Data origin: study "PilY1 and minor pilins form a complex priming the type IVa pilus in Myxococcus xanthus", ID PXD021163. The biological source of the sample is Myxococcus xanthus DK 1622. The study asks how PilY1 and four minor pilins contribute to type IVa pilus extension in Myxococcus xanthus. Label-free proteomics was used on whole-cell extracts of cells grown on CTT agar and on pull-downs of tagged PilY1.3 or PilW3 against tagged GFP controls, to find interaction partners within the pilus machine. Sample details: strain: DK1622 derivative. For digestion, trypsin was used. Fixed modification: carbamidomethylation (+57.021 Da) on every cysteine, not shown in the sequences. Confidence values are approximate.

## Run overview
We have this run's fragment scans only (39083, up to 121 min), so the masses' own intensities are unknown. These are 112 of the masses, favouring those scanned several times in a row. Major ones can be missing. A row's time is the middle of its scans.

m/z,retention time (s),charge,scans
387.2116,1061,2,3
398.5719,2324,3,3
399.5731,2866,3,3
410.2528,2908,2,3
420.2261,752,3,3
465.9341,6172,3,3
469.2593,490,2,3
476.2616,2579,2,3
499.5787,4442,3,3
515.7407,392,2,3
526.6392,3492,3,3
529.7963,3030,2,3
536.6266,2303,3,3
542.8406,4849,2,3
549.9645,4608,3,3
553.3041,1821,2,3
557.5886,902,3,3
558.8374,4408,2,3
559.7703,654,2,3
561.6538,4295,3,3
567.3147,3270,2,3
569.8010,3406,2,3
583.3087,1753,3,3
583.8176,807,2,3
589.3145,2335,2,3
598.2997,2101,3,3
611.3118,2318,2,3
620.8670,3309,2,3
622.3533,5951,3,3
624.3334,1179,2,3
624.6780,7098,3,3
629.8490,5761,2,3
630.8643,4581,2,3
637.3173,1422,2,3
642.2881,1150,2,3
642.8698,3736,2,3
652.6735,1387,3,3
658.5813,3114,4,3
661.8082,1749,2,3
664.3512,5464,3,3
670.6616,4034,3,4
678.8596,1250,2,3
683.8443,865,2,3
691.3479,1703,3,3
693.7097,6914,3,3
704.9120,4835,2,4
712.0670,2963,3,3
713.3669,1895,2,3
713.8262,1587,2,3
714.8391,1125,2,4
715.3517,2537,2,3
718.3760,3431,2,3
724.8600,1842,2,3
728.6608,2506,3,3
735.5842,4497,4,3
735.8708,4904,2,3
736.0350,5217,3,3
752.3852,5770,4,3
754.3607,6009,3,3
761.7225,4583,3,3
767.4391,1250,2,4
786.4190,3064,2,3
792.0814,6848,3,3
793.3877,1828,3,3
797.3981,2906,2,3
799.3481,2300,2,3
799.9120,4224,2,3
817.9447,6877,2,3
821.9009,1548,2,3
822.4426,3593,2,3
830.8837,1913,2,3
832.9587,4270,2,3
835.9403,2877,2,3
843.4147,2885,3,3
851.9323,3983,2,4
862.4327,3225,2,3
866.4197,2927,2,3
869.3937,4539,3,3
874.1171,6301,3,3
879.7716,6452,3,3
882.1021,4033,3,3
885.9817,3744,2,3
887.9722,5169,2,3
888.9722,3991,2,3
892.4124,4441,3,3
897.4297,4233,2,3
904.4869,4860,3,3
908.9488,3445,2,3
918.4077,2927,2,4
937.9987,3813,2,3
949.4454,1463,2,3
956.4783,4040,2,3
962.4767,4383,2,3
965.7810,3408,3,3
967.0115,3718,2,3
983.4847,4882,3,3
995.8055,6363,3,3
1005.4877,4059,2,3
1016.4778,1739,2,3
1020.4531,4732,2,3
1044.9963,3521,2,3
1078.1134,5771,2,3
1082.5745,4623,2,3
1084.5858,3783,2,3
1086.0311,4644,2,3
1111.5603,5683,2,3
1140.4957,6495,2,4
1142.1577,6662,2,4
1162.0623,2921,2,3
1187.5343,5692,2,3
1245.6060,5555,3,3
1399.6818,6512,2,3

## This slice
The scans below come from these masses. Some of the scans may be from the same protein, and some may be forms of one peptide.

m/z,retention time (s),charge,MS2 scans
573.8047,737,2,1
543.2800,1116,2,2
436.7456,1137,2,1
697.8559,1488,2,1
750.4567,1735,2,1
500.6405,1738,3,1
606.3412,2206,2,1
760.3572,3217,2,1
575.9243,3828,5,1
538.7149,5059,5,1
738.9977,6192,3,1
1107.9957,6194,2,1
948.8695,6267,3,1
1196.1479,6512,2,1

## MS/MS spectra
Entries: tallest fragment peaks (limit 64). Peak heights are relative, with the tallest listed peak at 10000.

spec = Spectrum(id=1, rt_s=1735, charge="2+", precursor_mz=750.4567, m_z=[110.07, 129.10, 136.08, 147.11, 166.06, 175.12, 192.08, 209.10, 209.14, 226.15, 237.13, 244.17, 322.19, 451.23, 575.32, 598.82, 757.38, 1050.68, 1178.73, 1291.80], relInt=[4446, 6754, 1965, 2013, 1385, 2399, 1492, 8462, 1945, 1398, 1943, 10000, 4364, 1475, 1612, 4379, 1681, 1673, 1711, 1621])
Call: AHLQTIHTLLKPK
Match confidence: very likely, 90%
From: histidine kinase (MXAN_3290, Q1D784)
Peak identities:
- 110.07: imm(H)
- 129.10: y(1)-H2O
- 147.11: y(1)
- 209.10: b(2)
- 226.15: y(2)-H2O
- 244.17: y(2)
- 322.19: b(3)
- 1050.68: y(9)
- 1178.73: y(10)
- 1291.80: y(11)

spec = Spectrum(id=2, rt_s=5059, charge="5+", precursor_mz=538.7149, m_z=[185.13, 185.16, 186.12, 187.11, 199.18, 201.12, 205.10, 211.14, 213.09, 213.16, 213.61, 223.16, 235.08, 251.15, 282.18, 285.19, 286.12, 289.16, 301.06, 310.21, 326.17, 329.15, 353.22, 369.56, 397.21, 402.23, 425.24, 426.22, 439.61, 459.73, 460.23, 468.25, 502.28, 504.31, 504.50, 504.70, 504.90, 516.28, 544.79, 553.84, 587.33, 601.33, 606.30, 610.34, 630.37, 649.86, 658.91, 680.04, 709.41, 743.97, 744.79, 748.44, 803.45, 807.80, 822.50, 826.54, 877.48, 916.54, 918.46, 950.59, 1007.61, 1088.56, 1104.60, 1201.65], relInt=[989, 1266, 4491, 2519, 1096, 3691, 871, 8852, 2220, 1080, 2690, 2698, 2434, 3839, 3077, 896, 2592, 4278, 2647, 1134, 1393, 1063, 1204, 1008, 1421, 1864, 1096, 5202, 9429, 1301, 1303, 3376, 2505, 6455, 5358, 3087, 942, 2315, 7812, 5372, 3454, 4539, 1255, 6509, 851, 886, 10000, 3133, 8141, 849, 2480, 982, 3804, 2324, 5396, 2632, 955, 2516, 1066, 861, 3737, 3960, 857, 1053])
Call: ATPGMPRPPGAGLGLPLVGKIVALHGGR
Match confidence: very likely, 90%
From: histidine kinase (MXAN_3290, Q1D784)
Peak identities:
- 205.10: y(4)-NH3++
- 213.61: y(4)++
- 285.19: internal VGK
- 286.12: internal PGM
- 289.16: y(3)
- 310.21: internal PLV
- 369.56: y(11)+++
- 426.22: y(4)
- 439.61: y(13)+++
- 504.31: y(10)++
- 553.84: y(11)++
- 610.34: y(6)
- 658.91: y(13)++
- 709.41: y(7)
- 743.97: y(15)++
- 744.79: y(23)+++
- 822.50: y(8)
- 950.59: y(9)
- 1007.61: y(10)

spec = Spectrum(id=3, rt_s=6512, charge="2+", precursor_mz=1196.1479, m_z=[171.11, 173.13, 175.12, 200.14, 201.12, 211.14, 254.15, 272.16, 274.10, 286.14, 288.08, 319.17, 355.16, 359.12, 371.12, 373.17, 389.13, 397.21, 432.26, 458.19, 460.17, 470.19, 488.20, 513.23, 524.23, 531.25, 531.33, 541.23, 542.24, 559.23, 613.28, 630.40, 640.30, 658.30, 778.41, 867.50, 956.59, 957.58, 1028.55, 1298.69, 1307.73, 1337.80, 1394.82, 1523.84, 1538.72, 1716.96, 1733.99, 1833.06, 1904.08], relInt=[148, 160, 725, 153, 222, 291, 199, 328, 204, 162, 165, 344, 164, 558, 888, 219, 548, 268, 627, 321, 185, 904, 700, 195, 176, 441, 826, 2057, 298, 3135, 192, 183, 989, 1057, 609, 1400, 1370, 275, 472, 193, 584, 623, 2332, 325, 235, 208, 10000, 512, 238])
Call: DGDTVAVPLEGPQGVGGVLVVLGSR
Match confidence: near certain, 99%
From: histidine kinase (MXAN_3290, Q1D784)
Peak identities:
- 171.11: internal VA
- 173.13: internal TV-CO
- 175.12: y(1)
- 201.12: internal TV
- 211.14: internal PL
- 254.15: internal TVA-H2O
- 272.16: internal TVA
- 274.10: internal GDT
- 288.08: b(3)
- 319.17: y(3)
- 371.12: b(4)-H2O
- 373.17: internal GDTV
- 389.13: b(4)
- 397.21: internal PLEG
- 432.26: y(4)
- 470.19: b(5)-H2O
- 488.20: b(5)
- 531.33: y(5)
- 541.23: b(6)-H2O
- 559.23: b(6)
- 640.30: b(7)-H2O
- 658.30: b(7)
- 867.50: y(18)++
- 956.59: y(10)
- 1337.80: y(14)
- 1394.82: y(15)
- 1523.84: y(16)
- 1716.96: y(18)-NH3
- 1733.99: y(18)
- 1833.06: y(19)
- 1904.08: y(20)

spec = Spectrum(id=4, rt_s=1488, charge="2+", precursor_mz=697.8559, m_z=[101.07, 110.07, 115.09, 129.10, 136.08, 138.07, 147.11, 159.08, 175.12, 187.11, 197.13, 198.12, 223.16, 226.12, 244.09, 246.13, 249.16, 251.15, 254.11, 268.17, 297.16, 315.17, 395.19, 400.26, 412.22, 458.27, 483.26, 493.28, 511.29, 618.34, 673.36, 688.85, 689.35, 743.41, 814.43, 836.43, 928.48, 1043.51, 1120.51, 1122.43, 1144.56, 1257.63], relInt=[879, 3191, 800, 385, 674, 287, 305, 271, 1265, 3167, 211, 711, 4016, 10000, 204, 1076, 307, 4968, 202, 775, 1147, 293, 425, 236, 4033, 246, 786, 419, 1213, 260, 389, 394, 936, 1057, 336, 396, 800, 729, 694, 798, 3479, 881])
Call: HLTDNAGPTEALR
Match confidence: near certain, 99%
From: histidine kinase (MXAN_3290, Q1D784)
Peak identities:
- 110.07: imm(H)
- 175.12: y(1)
- 223.16: a(2)
- 226.12: internal AGP
- 251.15: b(2)
- 688.85: precursor-H2O++
- 689.35: precursor-NH3++
- 743.41: y(7)
- 814.43: y(8)
- 928.48: y(9)
- 1043.51: y(10)
- 1144.56: y(11)
- 1257.63: y(12)

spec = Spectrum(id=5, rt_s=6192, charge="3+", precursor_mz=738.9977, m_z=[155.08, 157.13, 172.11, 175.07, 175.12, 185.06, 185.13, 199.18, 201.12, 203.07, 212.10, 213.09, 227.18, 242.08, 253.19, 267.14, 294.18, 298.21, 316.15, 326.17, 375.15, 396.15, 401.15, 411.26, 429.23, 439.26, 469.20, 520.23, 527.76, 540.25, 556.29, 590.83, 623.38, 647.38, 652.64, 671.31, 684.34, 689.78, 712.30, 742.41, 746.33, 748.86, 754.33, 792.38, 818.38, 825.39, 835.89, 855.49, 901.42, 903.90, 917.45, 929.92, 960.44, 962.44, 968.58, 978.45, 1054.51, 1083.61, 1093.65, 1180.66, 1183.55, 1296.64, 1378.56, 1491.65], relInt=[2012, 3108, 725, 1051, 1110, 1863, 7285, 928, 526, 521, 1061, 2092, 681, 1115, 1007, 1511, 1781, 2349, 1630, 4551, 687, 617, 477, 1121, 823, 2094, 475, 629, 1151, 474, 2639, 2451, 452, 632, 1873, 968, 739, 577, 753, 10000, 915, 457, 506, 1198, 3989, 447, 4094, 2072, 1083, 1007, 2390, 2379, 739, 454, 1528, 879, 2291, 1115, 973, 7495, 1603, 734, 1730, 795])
Call: DSGPGMSSEALEHVFDAFYR
Match confidence: near certain, 99%
From: histidine kinase (MXAN_3290, Q1D784)
Peak identities:
- 175.07: a(2)
- 175.12: y(1)
- 185.06: b(2)-H2O
- 203.07: b(2)
- 212.10: internal GPG
- 242.08: b(3)-H2O
- 375.15: internal SSEA
- 396.15: b(5)-H2O
- 527.76: y(8)++
- 556.29: y(4)
- 652.64: y(17)+++
- 671.31: y(5)
- 684.34: y(11)++
- 748.86: y(12)++
- 792.38: y(13)++
- 818.38: y(6)
- 835.89: y(14)++
- 901.42: y(15)++
- 917.45: y(7)
- 929.92: y(16)++
- 978.45: y(17)++
- 1054.51: y(8)
- 1183.55: y(9)
- 1296.64: y(10)
Likely interfering peptide: IAILSDILGDEDHLGDMDFK [z=3] - b(2) 185.13, y(2) 294.18, b(3) 298.21, y(4) 540.25, y(6) 712.30, y(7) 825.39, y(8) 962.44, y(12) 1378.56, y(13) 1491.65

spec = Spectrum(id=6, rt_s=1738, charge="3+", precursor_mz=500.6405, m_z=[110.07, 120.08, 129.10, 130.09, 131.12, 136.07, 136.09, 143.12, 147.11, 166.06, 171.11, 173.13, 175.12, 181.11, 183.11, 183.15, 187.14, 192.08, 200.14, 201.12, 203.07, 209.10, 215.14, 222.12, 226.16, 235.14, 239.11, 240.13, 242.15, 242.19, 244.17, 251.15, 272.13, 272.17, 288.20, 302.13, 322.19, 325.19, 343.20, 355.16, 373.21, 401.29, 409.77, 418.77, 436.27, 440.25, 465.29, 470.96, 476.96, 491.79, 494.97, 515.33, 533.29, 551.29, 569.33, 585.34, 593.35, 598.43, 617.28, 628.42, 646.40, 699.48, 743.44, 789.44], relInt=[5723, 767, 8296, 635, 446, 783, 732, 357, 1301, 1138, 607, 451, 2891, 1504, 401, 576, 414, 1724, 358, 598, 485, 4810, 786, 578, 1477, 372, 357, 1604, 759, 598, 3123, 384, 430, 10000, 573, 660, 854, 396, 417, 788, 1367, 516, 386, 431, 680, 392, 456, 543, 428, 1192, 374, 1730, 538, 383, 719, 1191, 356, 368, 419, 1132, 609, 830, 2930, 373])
The same neutral mass as scan 1, at another charge and at about the same time. Shared peaks include that scan's b(2), b(3), y(1) and y(2).
Call: AHLQTIHTLLKPK
Match confidence: near certain, 99%
From: histidine kinase (MXAN_3290, Q1D784)
Peak identities:
- 110.07: imm(H)
- 129.10: y(1)-H2O
- 130.09: y(1)-NH3
- 147.11: y(1)
- 181.11: a(2)
- 209.10: b(2)
- 226.16: y(2)-H2O
- 244.17: y(2)
- 322.19: b(3)
- 325.19: internal LQT-H2O
- 343.20: internal LQT
- 409.77: y(7)-H2O++
- 418.77: y(7)++
- 476.96: y(12)+++
- 533.29: b(5)-H2O
- 551.29: b(5)
- 598.43: y(5)
- 646.40: y(11)++
- 699.48: y(6)

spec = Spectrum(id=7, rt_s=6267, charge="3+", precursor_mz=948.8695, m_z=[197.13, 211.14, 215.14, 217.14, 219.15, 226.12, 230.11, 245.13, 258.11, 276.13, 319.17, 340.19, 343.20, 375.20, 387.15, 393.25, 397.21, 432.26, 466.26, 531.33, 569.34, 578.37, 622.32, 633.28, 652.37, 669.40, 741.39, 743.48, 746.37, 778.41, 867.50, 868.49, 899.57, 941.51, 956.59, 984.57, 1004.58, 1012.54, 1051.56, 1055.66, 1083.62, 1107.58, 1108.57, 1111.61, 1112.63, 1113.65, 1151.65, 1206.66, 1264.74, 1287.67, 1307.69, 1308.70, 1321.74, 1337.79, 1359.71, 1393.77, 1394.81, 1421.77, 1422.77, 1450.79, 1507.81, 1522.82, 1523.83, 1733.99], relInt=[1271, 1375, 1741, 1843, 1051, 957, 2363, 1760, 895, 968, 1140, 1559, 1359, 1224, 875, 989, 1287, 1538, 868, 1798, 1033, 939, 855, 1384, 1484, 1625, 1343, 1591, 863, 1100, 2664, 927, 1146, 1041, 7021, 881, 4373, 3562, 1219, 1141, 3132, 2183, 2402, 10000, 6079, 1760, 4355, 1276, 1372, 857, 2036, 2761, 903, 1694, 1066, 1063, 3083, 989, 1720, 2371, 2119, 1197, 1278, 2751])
Compared with scan 3, the neutral mass is about 453.31 Da heavier. The peaks in common include scan 3's y(3), y(4), y(5), y(10), y(14), y(15), y(18) and y(18)++. Moved by the same mass: that scan's b(3) to 741.39 (b(7) here), b(5) to 941.51 (b(9) here), b(6) to 1012.54 (b(10) here), b(7) to 1111.61 (b(11) here).
Call: ALLRDGDTVAVPLEGPQGVGGVLVVLGSR
Match confidence: near certain, 99%
From: histidine kinase (MXAN_3290, Q1D784)
Peak identities:
- 197.13: internal VP
- 211.14: internal PL
- 219.15: b(4)-NH3++
- 226.12: internal PQ
- 319.17: y(3)
- 397.21: internal PLEG
- 432.26: y(4)
- 531.33: y(5)
- 569.34: b(5)
- 622.32: internal PLEGPQ
- 652.37: b(13)-H2O++
- 669.40: y(14)++
- 741.39: b(7)
- 743.48: y(7)
- 867.50: y(18)++
- 899.57: y(9)
- 941.51: b(9)
- 956.59: y(10)
- 1012.54: b(10)
- 1051.56: b(22)++
- 1055.66: y(11)
- 1083.62: a(11)
- 1111.61: b(11)
- 1321.74: b(13)
- 1337.79: y(14)
- 1394.81: y(15)
- 1450.79: b(14)
- 1507.81: b(15)
- 1733.99: y(18)
Likely interfering peptide: VFQEEIFGPVVSVATFK [z=2] - b(3) 375.20, y(4) 466.26, b(6) 746.37, y(10) 1004.58, y(11) 1151.65, y(12) 1264.74, y(13) 1393.77, y(14) 1522.82

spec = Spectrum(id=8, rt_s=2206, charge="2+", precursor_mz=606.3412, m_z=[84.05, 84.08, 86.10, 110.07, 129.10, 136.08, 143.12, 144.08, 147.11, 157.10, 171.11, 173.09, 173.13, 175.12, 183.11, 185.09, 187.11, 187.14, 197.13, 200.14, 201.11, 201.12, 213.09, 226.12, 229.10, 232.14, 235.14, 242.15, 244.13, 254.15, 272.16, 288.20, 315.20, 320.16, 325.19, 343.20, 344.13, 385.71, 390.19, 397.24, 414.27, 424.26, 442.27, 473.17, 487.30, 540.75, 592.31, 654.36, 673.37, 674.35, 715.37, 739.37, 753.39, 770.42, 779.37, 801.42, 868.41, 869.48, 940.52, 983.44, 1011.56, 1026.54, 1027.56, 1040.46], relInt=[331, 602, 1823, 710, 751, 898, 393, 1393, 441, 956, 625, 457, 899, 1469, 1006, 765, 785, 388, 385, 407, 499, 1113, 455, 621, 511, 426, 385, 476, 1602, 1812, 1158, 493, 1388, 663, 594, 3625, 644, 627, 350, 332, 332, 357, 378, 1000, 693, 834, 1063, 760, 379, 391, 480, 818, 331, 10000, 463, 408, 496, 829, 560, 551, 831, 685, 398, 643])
Call: VTAAVPGEGVVGR
Match confidence: near certain, 99%
From: histidine kinase (MXAN_3290, Q1D784)
Peak identities:
- 84.05: imm(E-H2O)
- 129.10: internal GV-CO
- 143.12: internal AV-CO
- 157.10: internal GV
- 171.11: internal AV
- 173.09: internal TA
- 173.13: a(2)
- 175.12: y(1)
- 183.11: b(2)-H2O
- 197.13: internal VP
- 201.12: b(2)
- 226.12: internal TAA-H2O
- 232.14: y(2)
- 242.15: internal AAV
- 244.13: internal TAA
- 254.15: b(3)-H2O
- 272.16: b(3)
- 315.20: a(4)
- 325.19: b(4)-H2O
- 343.20: b(4)
- 385.71: y(8)++
- 414.27: a(5)
- 424.26: b(5)-H2O
- 442.27: b(5)
- 487.30: y(5)
- 673.37: y(7)
- 753.39: y(8)-NH3
- 770.42: y(8)
- 869.48: y(9)
- 940.52: y(10)
- 1011.56: y(11)

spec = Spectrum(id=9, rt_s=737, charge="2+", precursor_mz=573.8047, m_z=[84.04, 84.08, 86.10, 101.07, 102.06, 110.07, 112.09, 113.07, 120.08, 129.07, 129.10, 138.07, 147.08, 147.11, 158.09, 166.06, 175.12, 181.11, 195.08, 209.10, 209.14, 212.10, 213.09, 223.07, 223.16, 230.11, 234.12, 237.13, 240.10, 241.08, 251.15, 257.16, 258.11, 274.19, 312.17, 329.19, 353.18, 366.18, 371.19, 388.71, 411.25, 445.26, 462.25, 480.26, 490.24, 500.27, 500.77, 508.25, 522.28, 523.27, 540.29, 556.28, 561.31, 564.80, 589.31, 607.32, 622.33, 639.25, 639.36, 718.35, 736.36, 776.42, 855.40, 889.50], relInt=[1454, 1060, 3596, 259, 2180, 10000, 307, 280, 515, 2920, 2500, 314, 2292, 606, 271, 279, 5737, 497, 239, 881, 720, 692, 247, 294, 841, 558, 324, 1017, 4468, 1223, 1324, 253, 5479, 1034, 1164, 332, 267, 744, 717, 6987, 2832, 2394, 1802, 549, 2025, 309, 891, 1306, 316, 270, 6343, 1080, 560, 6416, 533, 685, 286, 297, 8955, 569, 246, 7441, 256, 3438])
Call: EQLHVEHVR
Match confidence: near certain, 99%
From: histidine kinase (MXAN_3290, Q1D784)
Peak identities:
- 84.04: imm(E-H2O)
- 86.10: imm(L/I)
- 101.07: imm(Q)
- 102.06: a(1)
- 110.07: imm(H)
- 112.09: imm(R-NH3)
- 158.09: y(1)-NH3
- 175.12: y(1)
- 209.14: internal HV-CO
- 223.16: internal LH-CO
- 230.11: a(2)
- 237.13: internal HV
- 240.10: b(2)-H2O
- 241.08: b(2)-NH3
- 251.15: internal LH
- 257.16: y(2)-NH3
- 258.11: b(2)
- 274.19: y(2)
- 353.18: b(3)-H2O
- 366.18: internal HVE
- 371.19: b(3)
- 388.71: y(6)++
- 411.25: y(3)
- 445.26: y(7)++
- 480.26: a(4)
- 490.24: b(4)-H2O
- 500.27: y(8)-H2O++
- 500.77: y(8)-NH3++
- 508.25: b(4)
- 522.28: y(4)-H2O
- 523.27: y(4)-NH3
- 540.29: y(4)
- 564.80: precursor-H2O++
- 589.31: b(5)-H2O
- 607.32: b(5)
- 622.33: y(5)-NH3
- 639.36: y(5)
- 718.35: b(6)-H2O
- 736.36: b(6)
- 776.42: y(6)
- 855.40: b(7)-H2O
- 889.50: y(7)

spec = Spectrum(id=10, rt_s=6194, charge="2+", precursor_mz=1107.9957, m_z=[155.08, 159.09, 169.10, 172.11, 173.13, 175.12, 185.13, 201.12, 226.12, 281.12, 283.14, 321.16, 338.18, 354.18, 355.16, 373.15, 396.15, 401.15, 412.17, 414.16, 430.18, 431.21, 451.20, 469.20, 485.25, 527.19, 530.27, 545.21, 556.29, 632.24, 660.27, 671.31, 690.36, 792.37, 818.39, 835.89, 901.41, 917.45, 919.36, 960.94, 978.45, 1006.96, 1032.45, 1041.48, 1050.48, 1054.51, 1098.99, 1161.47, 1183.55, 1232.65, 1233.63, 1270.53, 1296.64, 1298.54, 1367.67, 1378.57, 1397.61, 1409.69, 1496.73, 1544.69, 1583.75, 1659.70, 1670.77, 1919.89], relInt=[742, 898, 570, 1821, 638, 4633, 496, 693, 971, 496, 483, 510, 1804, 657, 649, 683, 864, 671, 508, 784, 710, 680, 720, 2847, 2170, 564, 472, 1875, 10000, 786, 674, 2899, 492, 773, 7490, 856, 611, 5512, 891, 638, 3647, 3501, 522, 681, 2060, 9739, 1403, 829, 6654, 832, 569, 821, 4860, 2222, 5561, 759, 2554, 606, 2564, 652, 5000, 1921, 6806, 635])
Same neutral mass as scan 5, in a different charge state and at about the same time. The peaks in common include that scan's y(7), y(8), y(9), y(10), y(13)++, y(14)++, y(15)++ and y(17)++.
Call: DSGPGMSSEALEHVFDAFYR
Match confidence: near certain, 99%
From: histidine kinase (MXAN_3290, Q1D784)
Peak identities:
- 155.08: internal GP
- 175.12: y(1)
- 185.13: internal AL
- 321.16: y(2)-NH3
- 338.18: y(2)
- 373.15: internal PGMS
- 396.15: b(5)-H2O
- 414.16: b(5)
- 485.25: y(3)
- 527.19: b(6)-H2O
- 545.21: b(6)
- 556.29: y(4)
- 632.24: b(7)
- 671.31: y(5)
- 792.37: y(13)++
- 818.39: y(6)
- 835.89: y(14)++
- 901.41: y(15)++
- 917.45: y(7)
- 919.36: b(10)
- 978.45: y(17)++
- 1006.96: y(18)++
- 1041.48: y(19)-H2O++
- 1050.48: y(19)++
- 1054.51: y(8)
- 1098.99: precursor-H2O++
- 1161.47: b(12)
- 1183.55: y(9)
- 1270.53: a(13)
- 1296.64: y(10)
- 1298.54: b(13)
- 1367.67: y(11)
- 1397.61: b(14)
- 1496.73: y(12)
- 1544.69: b(15)
- 1583.75: y(13)
- 1659.70: b(16)
- 1670.77: y(14)

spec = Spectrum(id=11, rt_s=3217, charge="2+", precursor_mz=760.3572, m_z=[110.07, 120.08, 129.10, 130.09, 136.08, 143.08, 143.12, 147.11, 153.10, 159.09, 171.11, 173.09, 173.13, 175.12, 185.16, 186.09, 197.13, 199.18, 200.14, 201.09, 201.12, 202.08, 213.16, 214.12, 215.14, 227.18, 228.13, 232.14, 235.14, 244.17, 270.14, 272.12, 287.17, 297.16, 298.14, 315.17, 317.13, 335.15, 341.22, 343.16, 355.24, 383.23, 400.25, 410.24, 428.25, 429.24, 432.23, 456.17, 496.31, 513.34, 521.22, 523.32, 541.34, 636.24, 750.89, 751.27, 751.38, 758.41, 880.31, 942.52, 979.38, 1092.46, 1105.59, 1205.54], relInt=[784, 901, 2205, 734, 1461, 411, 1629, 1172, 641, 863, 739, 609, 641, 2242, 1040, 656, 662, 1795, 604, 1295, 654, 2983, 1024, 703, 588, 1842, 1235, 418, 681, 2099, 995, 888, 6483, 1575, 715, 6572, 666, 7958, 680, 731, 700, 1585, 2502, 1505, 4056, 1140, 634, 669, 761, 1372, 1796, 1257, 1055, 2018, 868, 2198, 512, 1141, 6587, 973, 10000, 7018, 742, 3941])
Call: SGGILLVEDDADCR
Match confidence: near certain, 99%
From: histidine kinase (MXAN_3290, Q1D784)
Peak identities:
- 143.12: internal GI-CO
- 171.11: internal GI
- 175.12: y(1)
- 185.16: internal LV-CO
- 199.18: internal IL-CO
- 202.08: b(3)
- 213.16: internal LV
- 227.18: internal IL
- 228.13: internal GGI
- 287.17: a(4)
- 297.16: b(4)-H2O
- 315.17: b(4)
- 335.15: y(2)
- 341.22: internal GGIL
- 400.25: a(5)
- 410.24: b(5)-H2O
- 428.25: b(5)
- 513.34: a(6)
- 521.22: y(4)
- 523.32: b(6)-H2O
- 541.34: b(6)
- 636.24: y(5)
- 751.27: y(6)
- 880.31: y(7)
- 979.38: y(8)
- 1092.46: y(9)
- 1205.54: y(10)
Likely interfering peptide: EAAAAYALSLQADPK [z=2] - y(1) 147.11, b(2) 201.09, y(2) 244.17, b(3) 272.12, b(4) 343.16, y(9) 942.52, y(10) 1105.59

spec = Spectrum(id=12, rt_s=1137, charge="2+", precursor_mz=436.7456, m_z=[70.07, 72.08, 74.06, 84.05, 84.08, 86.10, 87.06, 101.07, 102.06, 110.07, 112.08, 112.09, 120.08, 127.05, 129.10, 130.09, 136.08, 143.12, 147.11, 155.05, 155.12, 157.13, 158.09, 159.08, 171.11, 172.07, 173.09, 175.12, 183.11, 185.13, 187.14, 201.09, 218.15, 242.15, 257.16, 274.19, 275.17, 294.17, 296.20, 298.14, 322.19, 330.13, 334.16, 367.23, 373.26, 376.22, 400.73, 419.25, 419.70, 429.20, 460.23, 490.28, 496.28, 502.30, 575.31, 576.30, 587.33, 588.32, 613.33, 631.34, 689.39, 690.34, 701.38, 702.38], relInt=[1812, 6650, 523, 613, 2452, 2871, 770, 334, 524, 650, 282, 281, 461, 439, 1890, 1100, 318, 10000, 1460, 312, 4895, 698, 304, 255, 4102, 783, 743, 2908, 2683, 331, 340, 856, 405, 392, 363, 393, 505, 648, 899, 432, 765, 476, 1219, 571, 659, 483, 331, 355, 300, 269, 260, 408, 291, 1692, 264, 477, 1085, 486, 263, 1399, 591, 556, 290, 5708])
Call: AVAEEVVR
Match confidence: near certain, 99%
From: histidine kinase (MXAN_3290, Q1D784)
Peak identities:
- 72.08: imm(V)
- 84.05: imm(E-H2O)
- 102.06: imm(E)
- 112.09: imm(R-NH3)
- 143.12: a(2)
- 158.09: y(1)-NH3
- 171.11: b(2)
- 173.09: internal AE-CO
- 175.12: y(1)
- 201.09: internal AE
- 242.15: b(3)
- 257.16: y(2)-NH3
- 274.19: y(2)
- 330.13: internal AEE
- 373.26: y(3)
- 429.20: internal VAEE
- 502.30: y(4)
- 613.33: y(5)-H2O
- 631.34: y(5)
- 702.38: y(6)
Likely interfering peptide: GNNPAMLR [z=2] - b(2) 172.07, y(3) 419.25, y(4) 490.28, y(5) 587.33, y(6) 701.38

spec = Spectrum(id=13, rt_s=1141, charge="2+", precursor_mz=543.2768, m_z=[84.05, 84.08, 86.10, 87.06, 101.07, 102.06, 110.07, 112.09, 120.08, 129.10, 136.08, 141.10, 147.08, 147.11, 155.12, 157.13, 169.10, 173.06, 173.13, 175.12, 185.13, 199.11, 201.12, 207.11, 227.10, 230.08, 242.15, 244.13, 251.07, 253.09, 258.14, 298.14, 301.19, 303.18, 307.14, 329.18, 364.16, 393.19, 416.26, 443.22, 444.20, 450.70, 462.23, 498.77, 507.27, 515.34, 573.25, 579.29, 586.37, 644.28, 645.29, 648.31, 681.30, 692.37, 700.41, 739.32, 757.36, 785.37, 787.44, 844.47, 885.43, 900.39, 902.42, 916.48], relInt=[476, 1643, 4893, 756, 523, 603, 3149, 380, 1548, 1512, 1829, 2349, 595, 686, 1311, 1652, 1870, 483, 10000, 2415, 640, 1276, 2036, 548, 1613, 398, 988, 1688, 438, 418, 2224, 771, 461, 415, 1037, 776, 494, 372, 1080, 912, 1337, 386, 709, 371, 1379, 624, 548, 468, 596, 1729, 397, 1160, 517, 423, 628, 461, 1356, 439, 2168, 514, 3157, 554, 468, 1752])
Call: SLGALAEHCK
Match confidence: near certain, 99%
From: histidine kinase (MXAN_3290, Q1D784)
Peak identities:
- 84.05: imm(E-H2O)
- 84.08: imm(K-NH3)
- 86.10: imm(L/I)
- 102.06: imm(E)
- 110.07: imm(H)
- 129.10: y(1)-H2O
- 147.11: y(1)
- 157.13: internal AL-CO
- 173.13: a(2)
- 185.13: internal AL
- 201.12: b(2)
- 242.15: internal LGA
- 258.14: b(3)
- 301.19: a(4)
- 307.14: y(2)
- 329.18: b(4)
- 443.22: y(8)++
- 444.20: y(3)
- 573.25: y(4)
- 644.28: y(5)
- 757.36: y(6)
- 885.43: y(8)
Likely interfering peptide: APESNAVLQR [z=2] - b(2) 169.10, y(1) 175.12, b(3) 298.14, y(2) 303.18, y(3) 416.26, y(5) 586.37, y(6) 700.41, y(7) 787.44, y(8) 916.48

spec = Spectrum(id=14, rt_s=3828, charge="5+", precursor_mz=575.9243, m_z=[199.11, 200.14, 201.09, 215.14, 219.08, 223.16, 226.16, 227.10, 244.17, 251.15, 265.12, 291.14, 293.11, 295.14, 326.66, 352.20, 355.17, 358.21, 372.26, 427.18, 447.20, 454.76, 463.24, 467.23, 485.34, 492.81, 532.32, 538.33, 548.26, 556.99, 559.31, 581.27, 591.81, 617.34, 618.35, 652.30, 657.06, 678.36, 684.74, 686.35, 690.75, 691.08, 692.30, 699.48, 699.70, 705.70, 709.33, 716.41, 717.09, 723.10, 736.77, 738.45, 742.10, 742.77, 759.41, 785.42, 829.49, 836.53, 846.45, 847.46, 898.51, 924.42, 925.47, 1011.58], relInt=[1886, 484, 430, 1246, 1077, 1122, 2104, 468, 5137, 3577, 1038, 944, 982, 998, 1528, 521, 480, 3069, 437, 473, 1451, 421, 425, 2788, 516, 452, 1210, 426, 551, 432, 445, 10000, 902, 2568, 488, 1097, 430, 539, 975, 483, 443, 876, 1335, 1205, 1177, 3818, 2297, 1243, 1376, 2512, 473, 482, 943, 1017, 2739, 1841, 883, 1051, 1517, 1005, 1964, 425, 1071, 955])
Call: HLTDNAGPTEALRAHLQTIHTLLKPK
Match confidence: near certain, 99%
From: histidine kinase (MXAN_3290, Q1D784)
Peak identities:
- 199.11: internal PT
- 201.09: internal EA
- 215.14: internal LT
- 223.16: a(2)
- 226.16: y(2)-H2O
- 244.17: y(2)
- 251.15: b(2)
- 291.14: b(5)++
- 326.66: b(6)++
- 352.20: b(3)
- 355.17: b(7)++
- 372.26: y(3)
- 467.23: b(4)
- 485.34: y(4)
- 581.27: b(5)
- 652.30: b(6)
- 657.06: y(17)+++
- 690.75: y(18)+++
- 691.08: y(18)+++ M+1
- 692.30: b(7)-NH3
- 699.48: y(6)
- 709.33: b(7)
- 723.10: y(19)+++
- 742.10: y(20)+++
- 836.53: y(7)

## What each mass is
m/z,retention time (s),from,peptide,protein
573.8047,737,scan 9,EQLHVEHVR,histidine kinase (Q1D784)
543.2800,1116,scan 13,SLGALAEHCK,histidine kinase (Q1D784)
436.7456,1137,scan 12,AVAEEVVR,histidine kinase (Q1D784)
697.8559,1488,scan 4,HLTDNAGPTEALR,histidine kinase (Q1D784)
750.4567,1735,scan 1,AHLQTIHTLLKPK,histidine kinase (Q1D784)
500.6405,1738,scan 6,AHLQTIHTLLKPK,histidine kinase (Q1D784)
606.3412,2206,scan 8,VTAAVPGEGVVGR,histidine kinase (Q1D784)
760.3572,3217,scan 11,SGGILLVEDDADCR,histidine kinase (Q1D784)
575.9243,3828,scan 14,HLTDNAGPTEALRAHLQTIHTLLKPK,histidine kinase (Q1D784)
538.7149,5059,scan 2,ATPGMPRPPGAGLGLPLVGKIVALHGGR,histidine kinase (Q1D784)
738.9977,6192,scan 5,DSGPGMSSEALEHVFDAFYR,histidine kinase (Q1D784)
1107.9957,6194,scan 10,DSGPGMSSEALEHVFDAFYR,histidine kinase (Q1D784)
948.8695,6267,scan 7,ALLRDGDTVAVPLEGPQGVGGVLVVLGSR,histidine kinase (Q1D784)
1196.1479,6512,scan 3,DGDTVAVPLEGPQGVGGVLVVLGSR,histidine kinase (Q1D784)

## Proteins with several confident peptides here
- Scans 1, 2, 3, 4, 5, 6, 7, 8, 9, 10, 11, 12, 13 and 14: 12 peptides of histidine kinase (MXAN_3290, Q1D784). These scans cover residues 16-41, 53-61, 68-80, 86-114, 243-260, 318-365 and 401-414 of its 530 residues.